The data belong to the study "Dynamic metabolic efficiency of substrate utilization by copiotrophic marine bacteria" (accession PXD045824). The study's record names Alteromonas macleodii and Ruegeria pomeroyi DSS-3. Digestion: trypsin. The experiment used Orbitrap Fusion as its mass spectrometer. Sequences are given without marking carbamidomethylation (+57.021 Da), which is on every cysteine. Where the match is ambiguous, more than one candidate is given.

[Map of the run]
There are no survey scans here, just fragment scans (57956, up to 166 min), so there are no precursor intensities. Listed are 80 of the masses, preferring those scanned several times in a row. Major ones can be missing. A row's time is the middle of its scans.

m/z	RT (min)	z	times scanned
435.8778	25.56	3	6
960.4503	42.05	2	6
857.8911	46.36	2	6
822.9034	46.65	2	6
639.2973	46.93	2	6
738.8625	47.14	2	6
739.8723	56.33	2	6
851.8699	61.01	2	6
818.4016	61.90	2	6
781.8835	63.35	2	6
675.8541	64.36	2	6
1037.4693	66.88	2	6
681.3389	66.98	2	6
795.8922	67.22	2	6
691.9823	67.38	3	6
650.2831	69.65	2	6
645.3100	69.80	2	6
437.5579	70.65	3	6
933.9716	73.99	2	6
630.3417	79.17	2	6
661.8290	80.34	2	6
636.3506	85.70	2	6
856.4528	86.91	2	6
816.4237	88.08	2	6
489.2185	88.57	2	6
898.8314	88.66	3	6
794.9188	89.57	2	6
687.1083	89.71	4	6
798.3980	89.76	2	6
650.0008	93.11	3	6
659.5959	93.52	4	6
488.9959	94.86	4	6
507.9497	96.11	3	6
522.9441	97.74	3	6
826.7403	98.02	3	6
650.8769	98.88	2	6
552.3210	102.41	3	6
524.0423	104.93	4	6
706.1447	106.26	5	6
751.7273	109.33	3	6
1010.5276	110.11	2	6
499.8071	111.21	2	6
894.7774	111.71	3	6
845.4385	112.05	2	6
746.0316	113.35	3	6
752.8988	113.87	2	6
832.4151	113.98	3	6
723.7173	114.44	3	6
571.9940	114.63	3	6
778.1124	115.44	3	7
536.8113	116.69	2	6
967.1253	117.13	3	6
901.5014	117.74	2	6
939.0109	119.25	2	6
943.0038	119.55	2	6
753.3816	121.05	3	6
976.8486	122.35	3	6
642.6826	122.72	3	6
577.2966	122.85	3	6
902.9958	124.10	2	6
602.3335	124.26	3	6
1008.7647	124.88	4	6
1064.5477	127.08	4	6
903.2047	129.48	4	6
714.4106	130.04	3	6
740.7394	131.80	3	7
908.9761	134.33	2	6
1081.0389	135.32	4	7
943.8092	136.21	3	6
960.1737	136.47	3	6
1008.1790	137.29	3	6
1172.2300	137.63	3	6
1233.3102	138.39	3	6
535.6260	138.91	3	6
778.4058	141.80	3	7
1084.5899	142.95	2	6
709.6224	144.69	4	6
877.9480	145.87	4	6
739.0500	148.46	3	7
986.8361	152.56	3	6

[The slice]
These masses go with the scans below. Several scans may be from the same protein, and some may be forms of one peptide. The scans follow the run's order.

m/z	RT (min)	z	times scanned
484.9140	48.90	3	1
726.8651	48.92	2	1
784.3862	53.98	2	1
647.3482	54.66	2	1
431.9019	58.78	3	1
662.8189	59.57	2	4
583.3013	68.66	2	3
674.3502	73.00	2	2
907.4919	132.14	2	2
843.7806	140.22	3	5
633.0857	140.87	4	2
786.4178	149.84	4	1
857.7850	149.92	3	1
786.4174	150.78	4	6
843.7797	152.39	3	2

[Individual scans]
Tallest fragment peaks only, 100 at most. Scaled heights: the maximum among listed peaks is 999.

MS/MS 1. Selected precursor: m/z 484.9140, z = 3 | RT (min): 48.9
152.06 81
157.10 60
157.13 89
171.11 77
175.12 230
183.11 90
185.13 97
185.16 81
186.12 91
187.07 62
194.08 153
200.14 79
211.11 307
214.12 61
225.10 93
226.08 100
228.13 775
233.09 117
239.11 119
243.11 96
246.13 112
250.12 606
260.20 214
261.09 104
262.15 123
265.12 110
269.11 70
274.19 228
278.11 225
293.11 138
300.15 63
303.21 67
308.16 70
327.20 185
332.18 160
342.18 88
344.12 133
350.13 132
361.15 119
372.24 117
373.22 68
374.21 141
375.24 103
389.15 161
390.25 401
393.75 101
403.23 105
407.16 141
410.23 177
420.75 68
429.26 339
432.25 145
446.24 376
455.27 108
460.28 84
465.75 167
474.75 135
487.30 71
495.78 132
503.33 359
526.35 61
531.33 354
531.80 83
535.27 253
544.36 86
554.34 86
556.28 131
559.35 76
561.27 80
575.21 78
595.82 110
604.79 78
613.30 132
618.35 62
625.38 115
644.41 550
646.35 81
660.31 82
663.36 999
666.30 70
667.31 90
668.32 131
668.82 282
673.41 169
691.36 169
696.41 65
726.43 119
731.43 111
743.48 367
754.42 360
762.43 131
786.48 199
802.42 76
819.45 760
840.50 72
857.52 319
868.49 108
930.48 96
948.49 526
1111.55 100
What each peak is: {"y2": 303.21, "y3": 390.25, "y4": 503.33, "y5": 663.36, "y5++": 332.18, "y6": 762.43, "y7": 819.45, "y7++": 410.23, "y8": 948.49, "y8++": 474.75, "y9": 1111.55, "y9++": 556.28, "y10++": 613.30, "b2": 228.13, "b3": 342.18, "y3-NH3": 373.22, "y7-NH3": 802.42, "y8-H2O": 930.48, "y8-H2O++": 465.75, "y10-NH3++": 604.79, "y11-H2O++": 668.32, "y11-NH3++": 668.82, "b2-NH3": 211.11, "a2": 200.14, "int(YEG)": 350.13, "int(CIS)": 361.15, "int(NYE-H2O)": 389.15, "int(NYE)": 407.16}
Candidates, best first:
  VQNYEGVCISRK	almost certain
Protein: Large ribosomal subunit protein bL19 (rplS, Q5LNE8)
Another precursor seems to contribute: IRGQVAEHVAELK, charge 3, m/z 483.94; its peaks: y2 260.20, b4 455.27, y4 460.28, b5 554.34, y5 559.35, b6 625.38, y6 696.41, b7 754.42

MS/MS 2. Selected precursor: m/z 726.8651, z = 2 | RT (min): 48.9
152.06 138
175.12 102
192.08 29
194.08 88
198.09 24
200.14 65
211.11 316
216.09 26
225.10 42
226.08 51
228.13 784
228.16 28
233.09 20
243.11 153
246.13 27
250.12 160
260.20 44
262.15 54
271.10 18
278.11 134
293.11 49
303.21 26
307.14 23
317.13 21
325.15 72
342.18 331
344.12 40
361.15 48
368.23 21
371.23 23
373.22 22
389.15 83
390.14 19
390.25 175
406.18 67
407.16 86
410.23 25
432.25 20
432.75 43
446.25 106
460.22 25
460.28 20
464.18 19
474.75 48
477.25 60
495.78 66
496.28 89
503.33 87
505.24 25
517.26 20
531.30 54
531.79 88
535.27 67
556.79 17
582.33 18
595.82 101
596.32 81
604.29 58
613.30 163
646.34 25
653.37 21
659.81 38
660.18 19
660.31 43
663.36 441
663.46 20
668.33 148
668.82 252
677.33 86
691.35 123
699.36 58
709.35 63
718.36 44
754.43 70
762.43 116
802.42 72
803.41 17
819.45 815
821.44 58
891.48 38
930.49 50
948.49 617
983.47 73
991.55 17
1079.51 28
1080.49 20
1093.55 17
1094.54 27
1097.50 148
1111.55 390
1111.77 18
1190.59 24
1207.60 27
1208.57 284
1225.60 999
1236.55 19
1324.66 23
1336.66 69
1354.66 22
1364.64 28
Same neutral mass as scan 1, at another charge and at about the same time. Recurring here: scan 1's y5, y6, y7, y7++, y8, y8++, y9 and y10++.
What each peak is: {"y2": 303.21, "y3": 390.25, "y4": 503.33, "y5": 663.36, "y6": 762.43, "y7": 819.45, "y7++": 410.23, "y8": 948.49, "y8++": 474.75, "y9": 1111.55, "y10": 1225.60, "y10++": 613.30, "y11++": 677.33, "b2": 228.13, "b3": 342.18, "b4": 505.24, "y3-NH3": 373.22, "y5-NH3": 646.34, "y7-NH3": 802.42, "y9-H2O": 1093.55, "y9-NH3": 1094.54, "y10-H2O": 1207.60, "y10-NH3": 1208.57, "y11-H2O++": 668.33, "y11-NH3++": 668.82, "b2-NH3": 211.11, "b3-NH3": 325.15, "a2": 200.14, "int(QN)": 243.11, "int(NY-CO)": 250.12, "int(NY)": 278.11, "int(YE)": 293.11, "int(GVC)": 317.13, "int(CIS)": 361.15, "int(NYE-H2O)": 389.15, "int(NYE)": 407.16, "int(VCIS)": 460.22, "int(NYEG)": 464.18}
Candidates, best first:
  VQNYEGVCISRK	almost certain
Protein: Large ribosomal subunit protein bL19 (rplS, Q5LNE8)

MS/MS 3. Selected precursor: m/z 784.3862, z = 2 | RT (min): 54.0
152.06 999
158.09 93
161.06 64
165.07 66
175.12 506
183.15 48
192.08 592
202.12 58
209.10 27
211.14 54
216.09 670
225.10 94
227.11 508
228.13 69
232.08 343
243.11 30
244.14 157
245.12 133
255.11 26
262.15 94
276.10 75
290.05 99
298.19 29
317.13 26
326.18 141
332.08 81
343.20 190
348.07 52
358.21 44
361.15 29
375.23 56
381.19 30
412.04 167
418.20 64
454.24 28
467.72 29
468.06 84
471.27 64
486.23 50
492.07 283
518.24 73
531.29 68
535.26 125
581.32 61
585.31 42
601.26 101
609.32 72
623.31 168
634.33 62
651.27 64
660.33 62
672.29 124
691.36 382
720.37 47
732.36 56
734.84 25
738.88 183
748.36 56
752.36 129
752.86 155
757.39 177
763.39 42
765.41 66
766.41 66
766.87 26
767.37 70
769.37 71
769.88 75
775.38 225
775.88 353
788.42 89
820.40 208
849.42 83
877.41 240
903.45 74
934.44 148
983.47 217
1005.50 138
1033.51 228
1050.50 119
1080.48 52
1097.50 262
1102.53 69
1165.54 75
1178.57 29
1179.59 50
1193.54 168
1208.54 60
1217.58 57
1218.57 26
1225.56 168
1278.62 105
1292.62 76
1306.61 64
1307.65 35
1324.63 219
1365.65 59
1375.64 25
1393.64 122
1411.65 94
What each peak is: {"y1": 175.12, "y2": 262.15, "y3": 375.23, "y4": 535.26, "y5": 634.33, "y6": 691.36, "y7": 820.40, "y8": 983.47, "y9": 1097.50, "y10": 1225.56, "y11": 1324.63, "b2": 244.14, "b4": 471.27, "b5": 585.31, "b6": 748.36, "b7": 877.41, "b8": 934.44, "b8++": 467.72, "b9": 1033.51, "b10": 1193.54, "b11": 1306.61, "b12": 1393.64, "y1-NH3": 158.09, "y2-NH3": 245.12, "y3-NH3": 358.21, "y4-NH3": 518.24, "y9-NH3": 1080.48, "y10-NH3": 1208.54, "y12-NH3++": 732.36, "b2-NH3": 227.11, "b3-NH3": 326.18, "b4-NH3": 454.24, "b12-H2O": 1375.64, "a6": 720.37, "a7": 849.42, "a9": 1005.50, "a10": 1165.54, "a11": 1278.62, "a12": 1365.65, "prec-H2O++": 775.38, "prec-NH3++": 775.88, "int(VQ)": 228.13, "int(QN)": 243.11, "int(GVC)": 317.13, "int(CIS)": 361.15}
Candidates, best first:
  SRVQNYEGVCISR	almost certain
Protein: Large ribosomal subunit protein bL19 (rplS, Q5LNE8)

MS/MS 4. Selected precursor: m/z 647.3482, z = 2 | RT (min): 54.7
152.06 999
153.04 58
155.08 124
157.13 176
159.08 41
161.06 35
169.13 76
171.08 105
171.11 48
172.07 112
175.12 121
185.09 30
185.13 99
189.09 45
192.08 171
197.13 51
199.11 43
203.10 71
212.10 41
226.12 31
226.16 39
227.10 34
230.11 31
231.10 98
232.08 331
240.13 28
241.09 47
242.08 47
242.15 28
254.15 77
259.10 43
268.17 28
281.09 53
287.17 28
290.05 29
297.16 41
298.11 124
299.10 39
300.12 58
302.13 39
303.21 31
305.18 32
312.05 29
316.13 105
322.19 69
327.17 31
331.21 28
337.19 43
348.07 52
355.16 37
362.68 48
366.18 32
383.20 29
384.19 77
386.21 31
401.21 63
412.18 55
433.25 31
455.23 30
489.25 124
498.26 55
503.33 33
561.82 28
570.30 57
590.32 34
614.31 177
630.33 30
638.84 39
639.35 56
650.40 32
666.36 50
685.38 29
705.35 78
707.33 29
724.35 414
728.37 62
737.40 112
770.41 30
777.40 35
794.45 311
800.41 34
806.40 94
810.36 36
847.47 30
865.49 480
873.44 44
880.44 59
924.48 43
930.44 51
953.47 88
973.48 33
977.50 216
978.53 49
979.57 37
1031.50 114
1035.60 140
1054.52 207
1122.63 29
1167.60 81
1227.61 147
What each peak is: {"y2": 303.21, "y4": 503.33, "y5": 650.40, "y7": 794.45, "y8": 865.49, "y8++": 433.25, "y10": 1035.60, "y11": 1122.63, "y11++": 561.82, "y12++": 590.32, "b2": 172.07, "b3": 259.10, "b4": 316.13, "y8-H2O": 847.47, "b3-H2O": 241.09, "b3-NH3": 242.08, "b4-H2O": 298.11, "b4-NH3": 299.10, "b5-NH3": 412.18, "b11-H2O": 973.48, "prec-NH3++": 638.84, "int(GIA)": 242.15, "prec-NH3++ M+1": 639.35}
Candidates, best first:
  NGSGIAGSFTVRK	almost certain
Protein: Large ribosomal subunit protein bL19 (rplS, Q5LNE8)
Another precursor seems to contribute: STEPGVPEHWR, charge 2, m/z 647.81; its peaks: y1 175.12, b2 189.09, y3 498.26, y5 724.35, y7 880.44, y8 977.50

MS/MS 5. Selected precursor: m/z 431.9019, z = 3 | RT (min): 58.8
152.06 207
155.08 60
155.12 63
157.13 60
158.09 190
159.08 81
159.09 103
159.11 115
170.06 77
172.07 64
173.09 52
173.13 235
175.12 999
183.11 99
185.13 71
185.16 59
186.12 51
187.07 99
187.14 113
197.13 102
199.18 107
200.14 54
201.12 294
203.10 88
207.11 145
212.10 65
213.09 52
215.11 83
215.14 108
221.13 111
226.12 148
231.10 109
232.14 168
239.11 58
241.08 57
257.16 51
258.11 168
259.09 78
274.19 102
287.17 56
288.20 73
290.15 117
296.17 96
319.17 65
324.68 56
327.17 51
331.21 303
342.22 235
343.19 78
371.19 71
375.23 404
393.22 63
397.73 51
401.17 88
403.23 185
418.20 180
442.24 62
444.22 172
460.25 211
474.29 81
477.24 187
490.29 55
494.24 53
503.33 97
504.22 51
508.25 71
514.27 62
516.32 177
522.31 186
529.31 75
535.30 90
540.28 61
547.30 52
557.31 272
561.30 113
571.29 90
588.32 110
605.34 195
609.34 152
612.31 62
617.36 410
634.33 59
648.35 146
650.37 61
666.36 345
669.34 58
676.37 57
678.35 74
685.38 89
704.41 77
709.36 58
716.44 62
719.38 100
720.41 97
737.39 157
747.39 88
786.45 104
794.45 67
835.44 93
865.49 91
What each peak is: {"y1": 175.12, "y2": 274.19, "y3": 375.23, "y4": 522.31, "y5": 609.34, "y6": 666.36, "y7": 737.39, "b5": 444.22, "b6": 557.31, "y1-NH3": 158.09, "y2-NH3": 257.16, "y5-H2O++": 296.17, "y6-H2O": 648.35, "y6-H2O++": 324.68, "y7-H2O": 719.38, "b2-NH3": 226.12, "b6-NH3": 540.28, "a6": 529.31}
Candidates, best first:
  KNGSGIAGSFTVR	almost certain
Protein: Large ribosomal subunit protein bL19 (rplS, Q5LNE8)

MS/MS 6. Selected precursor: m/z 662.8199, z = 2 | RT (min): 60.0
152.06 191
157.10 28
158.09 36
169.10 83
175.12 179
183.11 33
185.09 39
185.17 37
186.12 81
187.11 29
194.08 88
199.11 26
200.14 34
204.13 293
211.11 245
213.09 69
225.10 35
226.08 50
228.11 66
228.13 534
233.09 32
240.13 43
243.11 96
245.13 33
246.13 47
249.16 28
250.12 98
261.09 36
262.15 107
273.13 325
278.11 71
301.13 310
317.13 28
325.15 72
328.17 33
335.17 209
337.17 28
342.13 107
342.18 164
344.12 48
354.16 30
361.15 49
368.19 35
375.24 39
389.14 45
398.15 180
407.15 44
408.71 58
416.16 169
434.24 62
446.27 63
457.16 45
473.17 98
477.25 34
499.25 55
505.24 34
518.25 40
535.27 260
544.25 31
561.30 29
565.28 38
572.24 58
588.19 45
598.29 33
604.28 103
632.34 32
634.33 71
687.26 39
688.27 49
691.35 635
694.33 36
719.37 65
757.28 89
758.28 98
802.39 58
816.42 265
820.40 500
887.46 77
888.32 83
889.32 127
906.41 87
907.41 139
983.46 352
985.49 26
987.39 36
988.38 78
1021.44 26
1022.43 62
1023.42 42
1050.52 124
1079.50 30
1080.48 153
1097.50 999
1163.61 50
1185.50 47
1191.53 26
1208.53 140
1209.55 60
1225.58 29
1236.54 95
Relative to scan 2, this peptide measures about 128.09 Da lighter. Recurring here: that scan's b2, b3 and b4. Moved by the same mass: that scan's y2 to 175.12 (y1 here), y3 to 262.15 (y2 here), y4 to 375.24 (y3 here), y5 to 535.27 (y4 here), y6 to 634.33 (y5 here).
What each peak is: {"y1": 175.12, "y2": 262.15, "y3": 375.24, "y4": 535.27, "y5": 634.33, "y6": 691.35, "y7": 820.40, "y8": 983.46, "y9": 1097.50, "b2": 228.13, "b3": 342.18, "b4": 505.24, "y1-NH3": 158.09, "y2-NH3": 245.13, "y6-H2O++": 337.17, "y7-H2O": 802.39, "y9-H2O": 1079.50, "y9-NH3": 1080.48, "y10-NH3": 1208.53, "y10-H2O++": 604.28, "b2-NH3": 211.11, "b3-NH3": 325.15, "a2": 200.14, "a4": 477.25, "int(GV)": 157.10, "int(QN)": 243.11, "int(NY-CO)": 250.12, "int(NY)": 278.11, "int(GVC)": 317.13, "int(NYE-H2O)": 389.14, "int(NYE)": 407.15}
Candidates, best first:
  VQNYEGVCISR	almost certain
Protein: Large ribosomal subunit protein bL19 (rplS, Q5LNE8)
Another precursor seems to contribute: HYDPDEMVMGK, charge 2, m/z 661.28; its peaks: y2 204.13, b2 301.13, y3 335.17, b3 416.16, y4 434.24, y5 565.28, y6 694.33, b6 757.28, b7 888.32, y8 906.41, b8 987.39

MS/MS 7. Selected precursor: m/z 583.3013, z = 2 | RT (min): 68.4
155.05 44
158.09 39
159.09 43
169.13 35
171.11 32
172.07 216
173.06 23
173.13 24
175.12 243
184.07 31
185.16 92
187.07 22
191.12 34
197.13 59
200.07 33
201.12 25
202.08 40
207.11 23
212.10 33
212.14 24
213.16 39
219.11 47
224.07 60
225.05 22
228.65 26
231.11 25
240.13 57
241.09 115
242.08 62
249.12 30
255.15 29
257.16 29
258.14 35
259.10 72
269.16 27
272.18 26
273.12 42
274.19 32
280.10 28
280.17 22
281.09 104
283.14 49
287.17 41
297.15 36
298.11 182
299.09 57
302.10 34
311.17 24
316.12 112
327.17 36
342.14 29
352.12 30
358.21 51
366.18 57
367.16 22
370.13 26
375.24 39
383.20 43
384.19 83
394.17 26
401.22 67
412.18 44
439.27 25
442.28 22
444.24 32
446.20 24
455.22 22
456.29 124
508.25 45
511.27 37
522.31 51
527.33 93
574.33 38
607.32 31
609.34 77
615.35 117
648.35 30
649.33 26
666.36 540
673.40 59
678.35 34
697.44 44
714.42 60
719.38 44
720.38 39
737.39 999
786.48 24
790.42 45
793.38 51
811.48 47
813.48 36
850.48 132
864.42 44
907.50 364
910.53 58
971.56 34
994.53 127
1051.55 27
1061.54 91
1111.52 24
Compared with scan 4, this peptide measures about 128.09 Da lighter. Shared peaks include that scan's b2, b3 and b4. Moved by the same mass: scan 4's y2 to 175.12 (y1 here), y4 to 375.24 (y3 here), y5 to 522.31 (y4 here), y7 to 666.36 (y6 here), y8 to 737.39 (y7 here).
What each peak is: {"y1": 175.12, "y2": 274.19, "y3": 375.24, "y4": 522.31, "y5": 609.34, "y6": 666.36, "y7": 737.39, "y8": 850.48, "y9": 907.50, "y10": 994.53, "y11": 1051.55, "b2": 172.07, "b3": 259.10, "b4": 316.12, "y1-NH3": 158.09, "y2-NH3": 257.16, "y3-NH3": 358.21, "y6-H2O": 648.35, "y6-NH3": 649.33, "y7-H2O": 719.38, "b2-NH3": 155.05, "b3-H2O": 241.09, "b3-NH3": 242.08, "b4-H2O": 298.11, "b5-NH3": 412.18, "a3": 231.11, "int(GI)": 171.11, "int(TV-CO)": 173.13, "int(GSG-H2O)": 184.07, "int(TV)": 201.12, "int(GSG)": 202.08, "int(SGI-H2O)": 240.13, "int(FT)": 249.12, "int(SGI)": 258.14}
Candidates, best first:
  NGSGIAGSFTVR	almost certain
Protein: Large ribosomal subunit protein bL19 (rplS, Q5LNE8)

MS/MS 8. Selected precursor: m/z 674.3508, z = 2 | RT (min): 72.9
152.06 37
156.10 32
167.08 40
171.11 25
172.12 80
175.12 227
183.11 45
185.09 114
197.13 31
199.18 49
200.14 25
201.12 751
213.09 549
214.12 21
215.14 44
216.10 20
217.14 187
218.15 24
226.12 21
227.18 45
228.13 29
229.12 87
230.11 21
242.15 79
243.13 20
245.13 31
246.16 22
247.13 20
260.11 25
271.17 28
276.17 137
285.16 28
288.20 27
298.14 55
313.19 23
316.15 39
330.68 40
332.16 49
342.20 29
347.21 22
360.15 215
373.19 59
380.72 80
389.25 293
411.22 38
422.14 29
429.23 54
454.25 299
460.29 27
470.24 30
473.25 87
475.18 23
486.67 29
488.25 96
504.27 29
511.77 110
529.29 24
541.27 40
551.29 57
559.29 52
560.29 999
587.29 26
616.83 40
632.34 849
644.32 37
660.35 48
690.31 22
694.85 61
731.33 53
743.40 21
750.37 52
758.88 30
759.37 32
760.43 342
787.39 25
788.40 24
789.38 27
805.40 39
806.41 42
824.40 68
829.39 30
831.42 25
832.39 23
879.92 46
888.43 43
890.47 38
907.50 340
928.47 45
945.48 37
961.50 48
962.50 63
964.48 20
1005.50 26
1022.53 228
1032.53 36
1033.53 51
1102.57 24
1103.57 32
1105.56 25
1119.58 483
What each peak is: {"y1": 175.12, "y2": 288.20, "y3": 389.25, "y6": 632.34, "y7": 760.43, "y7++": 380.72, "y8": 907.50, "y8++": 454.25, "y9": 1022.53, "y9++": 511.77, "y10": 1119.58, "y10++": 560.29, "y11++": 616.83, "b2": 229.12, "b11++": 587.29, "y2-NH3": 271.17, "y7-NH3": 743.40, "y8-NH3": 890.47, "y9-NH3": 1005.50, "y10-H2O++": 551.29, "a2": 201.12, "int(PD-CO)": 185.09, "int(TI-H2O)": 197.13, "int(KA)": 200.14, "int(PD)": 213.09, "int(TI)": 215.14, "int(FK)": 276.17, "int(FKA)": 347.21, "int(PDF)": 360.15, "int(PDFK)": 488.25, "int(PDFKA)": 559.29}
Candidates, best first:
  DIPDFKAGDTIR	almost certain
Protein: Large ribosomal subunit protein bL19 (rplS, Q5LNE8)

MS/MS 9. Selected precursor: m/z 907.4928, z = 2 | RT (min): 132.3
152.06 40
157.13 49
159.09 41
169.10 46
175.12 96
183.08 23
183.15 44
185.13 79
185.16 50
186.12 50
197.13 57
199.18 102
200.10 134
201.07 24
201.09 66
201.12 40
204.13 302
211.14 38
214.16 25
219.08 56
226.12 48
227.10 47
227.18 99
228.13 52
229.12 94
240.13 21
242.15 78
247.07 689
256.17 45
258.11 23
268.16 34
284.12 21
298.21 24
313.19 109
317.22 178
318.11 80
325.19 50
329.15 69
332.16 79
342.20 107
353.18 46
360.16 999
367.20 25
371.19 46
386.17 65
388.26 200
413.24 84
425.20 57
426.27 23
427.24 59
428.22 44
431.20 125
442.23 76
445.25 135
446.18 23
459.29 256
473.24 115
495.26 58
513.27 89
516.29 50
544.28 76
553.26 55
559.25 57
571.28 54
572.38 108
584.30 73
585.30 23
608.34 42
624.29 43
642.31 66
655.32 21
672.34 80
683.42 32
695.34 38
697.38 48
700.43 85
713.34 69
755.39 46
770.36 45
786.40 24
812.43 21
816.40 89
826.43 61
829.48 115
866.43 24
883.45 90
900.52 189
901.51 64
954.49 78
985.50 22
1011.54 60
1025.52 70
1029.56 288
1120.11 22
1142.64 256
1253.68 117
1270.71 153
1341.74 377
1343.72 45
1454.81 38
What each peak is: {"y2": 204.13, "y3": 317.22, "y4": 388.26, "y5": 459.29, "y6": 572.38, "y7": 700.43, "y8": 829.48, "y9": 900.52, "y10": 1029.56, "y11": 1142.64, "y12": 1270.71, "y13": 1341.74, "y14": 1454.81, "b2": 247.07, "b3": 360.16, "b4": 473.24, "b5": 544.28, "b6": 672.34, "b9": 985.50, "y2-H2O": 186.12, "y10-H2O": 1011.54, "y12-NH3": 1253.68, "a2": 219.08, "a3": 332.16, "a4": 445.25, "a5": 516.29, "int(IA-CO)": 157.13, "int(EA-H2O)": 183.08, "int(IA)": 185.13, "int(LI-CO)": 199.18, "int(AQ)": 200.10, "int(EA)": 201.09, "int(DL-CO)": 201.12, "int(QL-CO)": 214.16, "int(LI)": 227.18, "int(DL)": 229.12, "int(QL)": 242.15, "int(IAA)": 256.17, "int(EQ)": 258.11, "int(LIA)": 298.21, "int(IAQ)": 313.19, "int(AEQ)": 329.15, "int(DLI)": 342.20, "int(QLE-H2O)": 353.18, "int(QLE)": 371.19, "int(DLIA)": 413.24, "int(LIAQ)": 426.27, "int(AQLE)": 442.23}
Candidates, best first:
  MDLIAQLEAEQIAALGK	almost certain
Protein: Large ribosomal subunit protein bL19 (rplS, Q5LNE8)

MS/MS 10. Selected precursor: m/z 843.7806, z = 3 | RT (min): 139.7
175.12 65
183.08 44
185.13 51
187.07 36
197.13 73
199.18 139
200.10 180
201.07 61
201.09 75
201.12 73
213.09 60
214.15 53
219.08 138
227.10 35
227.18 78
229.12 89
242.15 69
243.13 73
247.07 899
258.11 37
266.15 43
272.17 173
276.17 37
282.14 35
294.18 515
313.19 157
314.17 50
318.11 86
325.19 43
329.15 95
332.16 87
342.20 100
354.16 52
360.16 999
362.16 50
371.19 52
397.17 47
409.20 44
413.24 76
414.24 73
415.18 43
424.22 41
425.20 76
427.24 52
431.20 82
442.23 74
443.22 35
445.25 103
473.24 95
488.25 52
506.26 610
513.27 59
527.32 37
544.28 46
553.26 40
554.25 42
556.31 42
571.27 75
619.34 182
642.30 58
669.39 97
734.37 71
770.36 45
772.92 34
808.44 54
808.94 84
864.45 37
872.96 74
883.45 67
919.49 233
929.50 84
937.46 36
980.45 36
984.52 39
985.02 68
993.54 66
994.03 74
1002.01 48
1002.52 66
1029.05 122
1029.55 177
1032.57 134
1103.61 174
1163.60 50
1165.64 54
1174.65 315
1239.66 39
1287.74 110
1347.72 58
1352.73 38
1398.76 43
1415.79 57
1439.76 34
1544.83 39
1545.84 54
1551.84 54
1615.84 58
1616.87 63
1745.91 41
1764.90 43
Relative to scan 9, this peptide measures about 715.35 Da heavier. Recurring here: that scan's b2, b3, b4 and b5. Moved by the same mass: scan 9's y2 to 919.49 (y8 here), y3 to 1032.57 (y9 here), y4 to 1103.61 (y10 here), y5 to 1174.65 (y11 here), y6 to 1287.74 (y12 here).
What each peak is: {"y2": 294.18, "y3": 409.20, "y4": 506.26, "y5": 619.34, "y6": 734.37, "y8": 919.49, "y9": 1032.57, "y10": 1103.61, "y11": 1174.65, "y12": 1287.74, "y13": 1415.79, "y14": 1544.83, "y14++": 772.92, "y15++": 808.44, "y16++": 872.96, "y17++": 929.50, "y18++": 993.54, "y19++": 1029.05, "b2": 247.07, "b3": 360.16, "b4": 473.24, "b5": 544.28, "y2-H2O": 276.17, "y4-H2O": 488.25, "y13-NH3": 1398.76, "y16-NH3++": 864.45, "y18-H2O++": 984.52, "y18-NH3++": 985.02, "a2": 219.08, "a3": 332.16, "a4": 445.25, "int(EA-H2O)": 183.08, "int(IA)": 185.13, "int(LI-CO)": 199.18, "int(AQ)": 200.10, "int(EA)": 201.09, "int(DL-CO)": 201.12, "int(PD)": 213.09, "int(QL-CO)": 214.15, "int(LI)": 227.18, "int(DL)": 229.12, "int(QL)": 242.15, "int(LE)": 243.13, "int(EQ)": 258.11, "int(IAQ)": 313.19, "int(LEA)": 314.17, "int(AEQ)": 329.15, "int(DLI)": 342.20, "int(QLE)": 371.19, "int(DLIA)": 413.24, "int(LGKD)": 414.24, "int(AQLE)": 442.23, "y15++ M+1": 808.94, "y19++ M+1": 1029.55, "y14 M+1": 1545.84}
Candidates, best first:
  MDLIAQLEAEQIAALGKDIPDFK	almost certain
Protein: Large ribosomal subunit protein bL19 (rplS, Q5LNE8)

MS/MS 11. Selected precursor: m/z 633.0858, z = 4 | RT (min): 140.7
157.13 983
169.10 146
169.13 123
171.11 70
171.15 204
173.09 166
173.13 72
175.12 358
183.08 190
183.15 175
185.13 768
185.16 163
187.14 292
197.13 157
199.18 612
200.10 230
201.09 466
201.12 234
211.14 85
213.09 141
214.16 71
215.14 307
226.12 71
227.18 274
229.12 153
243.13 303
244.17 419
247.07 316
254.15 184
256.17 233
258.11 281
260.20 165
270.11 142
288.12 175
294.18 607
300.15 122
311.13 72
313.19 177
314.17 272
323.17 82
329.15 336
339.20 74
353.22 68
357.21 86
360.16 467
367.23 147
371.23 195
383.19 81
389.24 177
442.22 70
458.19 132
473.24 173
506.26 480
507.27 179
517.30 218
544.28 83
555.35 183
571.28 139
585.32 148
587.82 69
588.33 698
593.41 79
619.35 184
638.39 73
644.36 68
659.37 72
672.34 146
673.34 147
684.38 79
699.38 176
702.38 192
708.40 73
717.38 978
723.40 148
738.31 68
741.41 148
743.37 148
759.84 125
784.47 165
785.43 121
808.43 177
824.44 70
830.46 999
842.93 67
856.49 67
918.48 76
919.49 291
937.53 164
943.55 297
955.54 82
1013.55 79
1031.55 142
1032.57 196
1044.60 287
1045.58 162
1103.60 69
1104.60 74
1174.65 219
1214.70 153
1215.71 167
The same neutral mass as scan 10, in a different charge state. The peaks in common include that scan's y2, y4, y5, y8, y9, y10, y11 and y15++.
What each peak is: {"y2": 294.18, "y4": 506.26, "y5": 619.35, "y8": 919.49, "y9": 1032.57, "y10": 1103.60, "y11": 1174.65, "y11++": 587.82, "y12++": 644.36, "y13++": 708.40, "y15++": 808.43, "b2": 247.07, "b3": 360.16, "b4": 473.24, "b5": 544.28, "b6": 672.34, "b7": 785.43, "y10 M+1": 1104.60}
Candidates, best first:
  MDLIAQLEAEQIAALGKDIPDFK	almost certain
Protein: Large ribosomal subunit protein bL19 (rplS, Q5LNE8)
Another precursor seems to contribute: ALAESIVGLTLLEAQELK, charge 3, m/z 633.36; its peaks: b2 185.13, b3 256.17, y2 260.20, y3 389.24, y4 517.30, b6 585.32, y5 588.33, y6 717.38, y7 830.46, y8 943.55, b10 955.54, y9 1044.60, y11 1214.70

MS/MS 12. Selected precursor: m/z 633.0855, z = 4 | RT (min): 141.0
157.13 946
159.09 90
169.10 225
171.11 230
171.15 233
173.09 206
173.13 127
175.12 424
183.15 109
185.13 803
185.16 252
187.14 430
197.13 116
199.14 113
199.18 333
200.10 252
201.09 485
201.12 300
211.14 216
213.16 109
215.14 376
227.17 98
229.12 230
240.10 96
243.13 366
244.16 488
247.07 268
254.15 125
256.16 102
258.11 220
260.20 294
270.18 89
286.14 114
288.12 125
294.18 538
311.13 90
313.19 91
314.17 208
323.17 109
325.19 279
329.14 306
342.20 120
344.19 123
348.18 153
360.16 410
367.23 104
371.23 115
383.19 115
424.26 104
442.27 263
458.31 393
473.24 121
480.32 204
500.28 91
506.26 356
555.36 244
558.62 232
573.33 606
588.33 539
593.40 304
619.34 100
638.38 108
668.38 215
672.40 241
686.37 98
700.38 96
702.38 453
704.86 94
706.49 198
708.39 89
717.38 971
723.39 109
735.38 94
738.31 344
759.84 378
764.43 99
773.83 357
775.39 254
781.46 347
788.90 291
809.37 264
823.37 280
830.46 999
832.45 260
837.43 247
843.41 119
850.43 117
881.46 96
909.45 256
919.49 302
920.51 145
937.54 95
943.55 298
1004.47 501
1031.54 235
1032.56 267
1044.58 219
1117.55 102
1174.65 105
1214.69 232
The same precursor as scan 11 and at about the same time. The peaks in common include that scan's b4, y2, y4, y5, y8, y9, y11 and y13++.
What each peak is: {"y2": 294.18, "y4": 506.26, "y5": 619.34, "y8": 919.49, "y9": 1032.56, "y11": 1174.65, "y13++": 708.39, "y19+++": 686.37, "b2": 247.07, "b3": 360.16, "b4": 473.24, "y17-H2O++": 920.51}
Candidates, best first:
  MDLIAQLEAEQIAALGKDIPDFK	highly likely
Protein: Large ribosomal subunit protein bL19 (rplS, Q5LNE8)
Another precursor seems to contribute: ALAESIVGLTLLEAQELK, charge 3, m/z 633.36; its peaks: b2 185.13, b3 256.16, y2 260.20, y5 588.33, y6 717.38, y7 830.46, y8 943.55, y11 1214.69

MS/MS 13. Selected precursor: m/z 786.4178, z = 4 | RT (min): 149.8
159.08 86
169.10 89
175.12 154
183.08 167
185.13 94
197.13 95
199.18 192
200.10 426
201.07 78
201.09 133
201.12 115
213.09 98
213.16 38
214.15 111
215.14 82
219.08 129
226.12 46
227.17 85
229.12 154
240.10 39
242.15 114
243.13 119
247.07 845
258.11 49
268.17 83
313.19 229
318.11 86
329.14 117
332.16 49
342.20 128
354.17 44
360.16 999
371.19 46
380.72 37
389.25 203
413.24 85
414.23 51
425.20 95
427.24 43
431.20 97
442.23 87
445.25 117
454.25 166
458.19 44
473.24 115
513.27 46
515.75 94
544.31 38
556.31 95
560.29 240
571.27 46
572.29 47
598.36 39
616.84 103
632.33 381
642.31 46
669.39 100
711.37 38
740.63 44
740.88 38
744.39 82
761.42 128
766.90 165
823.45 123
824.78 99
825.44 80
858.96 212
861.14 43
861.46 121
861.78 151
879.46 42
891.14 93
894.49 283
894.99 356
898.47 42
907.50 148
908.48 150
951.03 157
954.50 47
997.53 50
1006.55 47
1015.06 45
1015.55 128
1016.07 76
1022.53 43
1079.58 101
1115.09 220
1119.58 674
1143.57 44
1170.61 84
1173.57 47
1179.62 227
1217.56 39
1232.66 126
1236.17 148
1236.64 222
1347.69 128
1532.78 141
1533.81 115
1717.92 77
Compared with scan 10, the neutral mass is about 613.32 Da heavier. The peaks in common include that scan's b2, b3 and b4. Moved by the same mass: scan 10's y2 to 907.50 (y8 here), y3 to 1022.53 (y9 here), y4 to 1119.58 (y10 here), y5 to 1232.66 (y11 here), y6 to 1347.69 (y12 here).
What each peak is: {"y1": 175.12, "y3": 389.25, "y6": 632.33, "y7++": 380.72, "y8": 907.50, "y8++": 454.25, "y9": 1022.53, "y10": 1119.58, "y10++": 560.29, "y11": 1232.66, "y11++": 616.84, "y12": 1347.69, "y14": 1532.78, "y14++": 766.90, "y15++": 823.45, "y16++": 858.96, "y17++": 894.49, "y18++": 951.03, "y19++": 1015.06, "y20++": 1079.58, "y21++": 1115.09, "y22++": 1179.62, "y23++": 1236.17, "b2": 247.07, "b3": 360.16, "b4": 473.24, "b17++": 898.47, "b24+++": 861.46, "y8-H2O++": 445.25, "y19-NH3++": 1006.55, "y22-H2O++": 1170.61, "a2": 219.08, "a3": 332.16, "int(EA-H2O)": 183.08, "int(IA)": 185.13, "int(TI-H2O)": 197.13, "int(LI-CO)": 199.18, "int(AQ)": 200.10, "int(EA)": 201.09, "int(DL-CO)": 201.12, "int(PD)": 213.09, "int(QL-CO)": 214.15, "int(TI)": 215.14, "int(LI)": 227.17, "int(DL)": 229.12, "int(EQ-H2O)": 240.10, "int(QL)": 242.15, "int(LE)": 243.13, "int(EQ)": 258.11, "int(IAQ)": 313.19, "int(AEQ)": 329.14, "int(DLI)": 342.20, "int(QLE)": 371.19, "int(DLIA)": 413.24, "int(LGKD)": 414.23, "int(AQLE)": 442.23, "y17++ M+1": 894.99}
Candidates, best first:
  MDLIAQLEAEQIAALGKDIPDFKAGDTIR	almost certain
Protein: Large ribosomal subunit protein bL19 (rplS, Q5LNE8)

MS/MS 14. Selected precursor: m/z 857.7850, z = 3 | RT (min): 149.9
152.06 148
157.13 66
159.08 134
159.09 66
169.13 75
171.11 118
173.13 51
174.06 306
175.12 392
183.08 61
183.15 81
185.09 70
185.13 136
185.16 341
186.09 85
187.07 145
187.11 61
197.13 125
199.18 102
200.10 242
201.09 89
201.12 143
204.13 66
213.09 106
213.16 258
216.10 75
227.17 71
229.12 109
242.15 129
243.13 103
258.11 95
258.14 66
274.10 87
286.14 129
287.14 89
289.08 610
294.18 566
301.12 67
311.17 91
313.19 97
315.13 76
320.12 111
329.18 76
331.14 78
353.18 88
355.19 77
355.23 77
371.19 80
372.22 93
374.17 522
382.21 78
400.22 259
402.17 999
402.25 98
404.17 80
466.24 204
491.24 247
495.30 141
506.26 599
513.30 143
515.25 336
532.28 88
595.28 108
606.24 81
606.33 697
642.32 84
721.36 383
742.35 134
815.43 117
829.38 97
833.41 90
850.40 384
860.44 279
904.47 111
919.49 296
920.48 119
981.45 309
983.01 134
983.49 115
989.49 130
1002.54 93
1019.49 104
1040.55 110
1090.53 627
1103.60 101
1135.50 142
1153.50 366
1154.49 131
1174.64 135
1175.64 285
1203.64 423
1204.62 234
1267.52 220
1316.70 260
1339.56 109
Relative to scan 10, the neutral mass is about 42.01 Da heavier. Recurring here: that scan's y2, y4, y8, y10 and y11. Shifted by that mass: that scan's b2 to 289.08, b3 to 402.17, b4 to 515.25.
What each peak is: {"y2": 294.18, "y4": 506.26, "y8": 919.49, "y10": 1103.60, "y11": 1174.64, "b1": 174.06, "b2": 289.08, "b3": 402.17, "b4": 515.25, "a3": 374.17, "int(ALG)": 242.15, "int(IAQ)": 313.19, "int(QLE-H2O)": 353.18, "int(QLE)": 371.19}
Candidates, best first:
  [Acetyl]-MDLIAQLEAEQIAALGKDIPDFK	highly likely
Protein: Large ribosomal subunit protein bL19 (rplS, Q5LNE8)

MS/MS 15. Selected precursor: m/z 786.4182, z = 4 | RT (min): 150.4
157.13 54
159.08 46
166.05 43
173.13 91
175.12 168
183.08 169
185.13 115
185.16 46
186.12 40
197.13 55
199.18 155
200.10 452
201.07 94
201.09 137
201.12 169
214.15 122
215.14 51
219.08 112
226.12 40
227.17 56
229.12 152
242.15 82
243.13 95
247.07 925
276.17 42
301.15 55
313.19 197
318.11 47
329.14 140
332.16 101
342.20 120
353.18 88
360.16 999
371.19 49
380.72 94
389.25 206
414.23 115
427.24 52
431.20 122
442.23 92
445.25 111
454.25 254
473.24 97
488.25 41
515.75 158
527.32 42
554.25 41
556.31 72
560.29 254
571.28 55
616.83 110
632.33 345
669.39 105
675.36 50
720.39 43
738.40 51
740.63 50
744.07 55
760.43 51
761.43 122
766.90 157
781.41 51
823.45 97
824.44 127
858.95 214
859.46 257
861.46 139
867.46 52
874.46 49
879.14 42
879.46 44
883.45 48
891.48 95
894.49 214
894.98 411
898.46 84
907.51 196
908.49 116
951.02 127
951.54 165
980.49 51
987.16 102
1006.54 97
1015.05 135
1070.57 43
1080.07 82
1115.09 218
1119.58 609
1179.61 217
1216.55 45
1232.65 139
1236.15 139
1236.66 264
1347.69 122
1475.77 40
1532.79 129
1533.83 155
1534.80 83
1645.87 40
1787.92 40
Same precursor as scan 13. The peaks in common include that scan's y15++, y16++, y17++, y18++, y19++, y21++, y22++ and y23++.
What each peak is: {"y1": 175.12, "y3": 389.25, "y6": 632.33, "y7": 760.43, "y7++": 380.72, "y8": 907.51, "y8++": 454.25, "y10": 1119.58, "y10++": 560.29, "y11": 1232.65, "y11++": 616.83, "y12": 1347.69, "y13": 1475.77, "y13++": 738.40, "y14": 1532.79, "y14++": 766.90, "y15": 1645.87, "y15++": 823.45, "y16++": 858.95, "y17++": 894.49, "y18++": 951.02, "y19++": 1015.05, "y21++": 1115.09, "y22++": 1179.61, "y23++": 1236.15, "y23+++": 824.44, "b2": 247.07, "b3": 360.16, "b4": 473.24, "b24+++": 861.46, "y3-H2O++": 186.12, "y8-H2O++": 445.25, "y19-NH3++": 1006.54, "y20-H2O++": 1070.57, "a2": 219.08, "a3": 332.16, "int(IA-CO)": 157.13, "int(EA-H2O)": 183.08, "int(IA)": 185.13, "int(TI-H2O)": 197.13, "int(LI-CO)": 199.18, "int(AQ)": 200.10, "int(EA)": 201.09, "int(DL-CO)": 201.12, "int(QL-CO)": 214.15, "int(TI)": 215.14, "int(LI)": 227.17, "int(DL)": 229.12, "int(QL)": 242.15, "int(LE)": 243.13, "int(FK)": 276.17, "int(GKD)": 301.15, "int(IAQ)": 313.19, "int(AEQ)": 329.14, "int(DLI)": 342.20, "int(QLE-H2O)": 353.18, "int(QLE)": 371.19, "int(LGKD)": 414.23, "int(AQLE)": 442.23, "y16++ M+1": 859.46, "y17++ M+1": 894.98, "y23++ M+1": 1236.66}
Candidates, best first:
  MDLIAQLEAEQIAALGKDIPDFKAGDTIR	almost certain
Protein: Large ribosomal subunit protein bL19 (rplS, Q5LNE8)

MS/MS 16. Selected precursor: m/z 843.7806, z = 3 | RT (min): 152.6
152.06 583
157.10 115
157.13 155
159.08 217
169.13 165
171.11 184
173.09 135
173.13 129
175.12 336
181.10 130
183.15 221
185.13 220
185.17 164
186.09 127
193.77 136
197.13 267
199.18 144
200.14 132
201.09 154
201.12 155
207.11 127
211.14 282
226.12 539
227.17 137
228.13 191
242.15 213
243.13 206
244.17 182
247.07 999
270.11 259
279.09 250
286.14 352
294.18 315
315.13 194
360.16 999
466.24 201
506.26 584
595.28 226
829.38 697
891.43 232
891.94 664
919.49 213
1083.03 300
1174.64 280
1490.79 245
Same precursor as scan 10, but 13 min later. Recurring here: scan 10's b2, b3, y2, y4, y8 and y11.
What each peak is: {"y2": 294.18, "y4": 506.26, "y8": 919.49, "y11": 1174.64, "b2": 247.07, "b3": 360.16, "int(ALG)": 242.15}
Candidates, best first:
  MDLIAQLEAEQIAALGKDIPDFK	highly likely
Protein: Large ribosomal subunit protein bL19 (rplS, Q5LNE8)

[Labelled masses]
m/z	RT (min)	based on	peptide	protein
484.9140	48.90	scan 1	VQNYEGVCISRK	rplS
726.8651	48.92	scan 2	VQNYEGVCISRK	rplS
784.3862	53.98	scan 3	SRVQNYEGVCISR	rplS
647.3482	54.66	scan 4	NGSGIAGSFTVRK	rplS
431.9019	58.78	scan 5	KNGSGIAGSFTVR	rplS
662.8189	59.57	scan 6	VQNYEGVCISR	rplS
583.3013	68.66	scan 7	NGSGIAGSFTVR	rplS
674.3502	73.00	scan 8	DIPDFKAGDTIR	rplS
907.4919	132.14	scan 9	MDLIAQLEAEQIAALGK	rplS
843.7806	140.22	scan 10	MDLIAQLEAEQIAALGKDIPDFK	rplS
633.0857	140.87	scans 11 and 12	MDLIAQLEAEQIAALGKDIPDFK	rplS
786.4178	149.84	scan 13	MDLIAQLEAEQIAALGKDIPDFKAGDTIR	rplS
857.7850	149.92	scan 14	[Acetyl]-MDLIAQLEAEQIAALGKDIPDFK	rplS
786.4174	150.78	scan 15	MDLIAQLEAEQIAALGKDIPDFKAGDTIR	rplS
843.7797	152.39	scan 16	MDLIAQLEAEQIAALGKDIPDFK	rplS

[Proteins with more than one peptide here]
- Scans 1, 2, 3, 4, 5, 6, 7, 8, 9, 10, 11, 12, 13, 14, 15 and 16: 10 peptides of Large ribosomal subunit protein bL19 (rplS, Q5LNE8). These scans cover residues 1-29 and 40-66 of its 127 residues.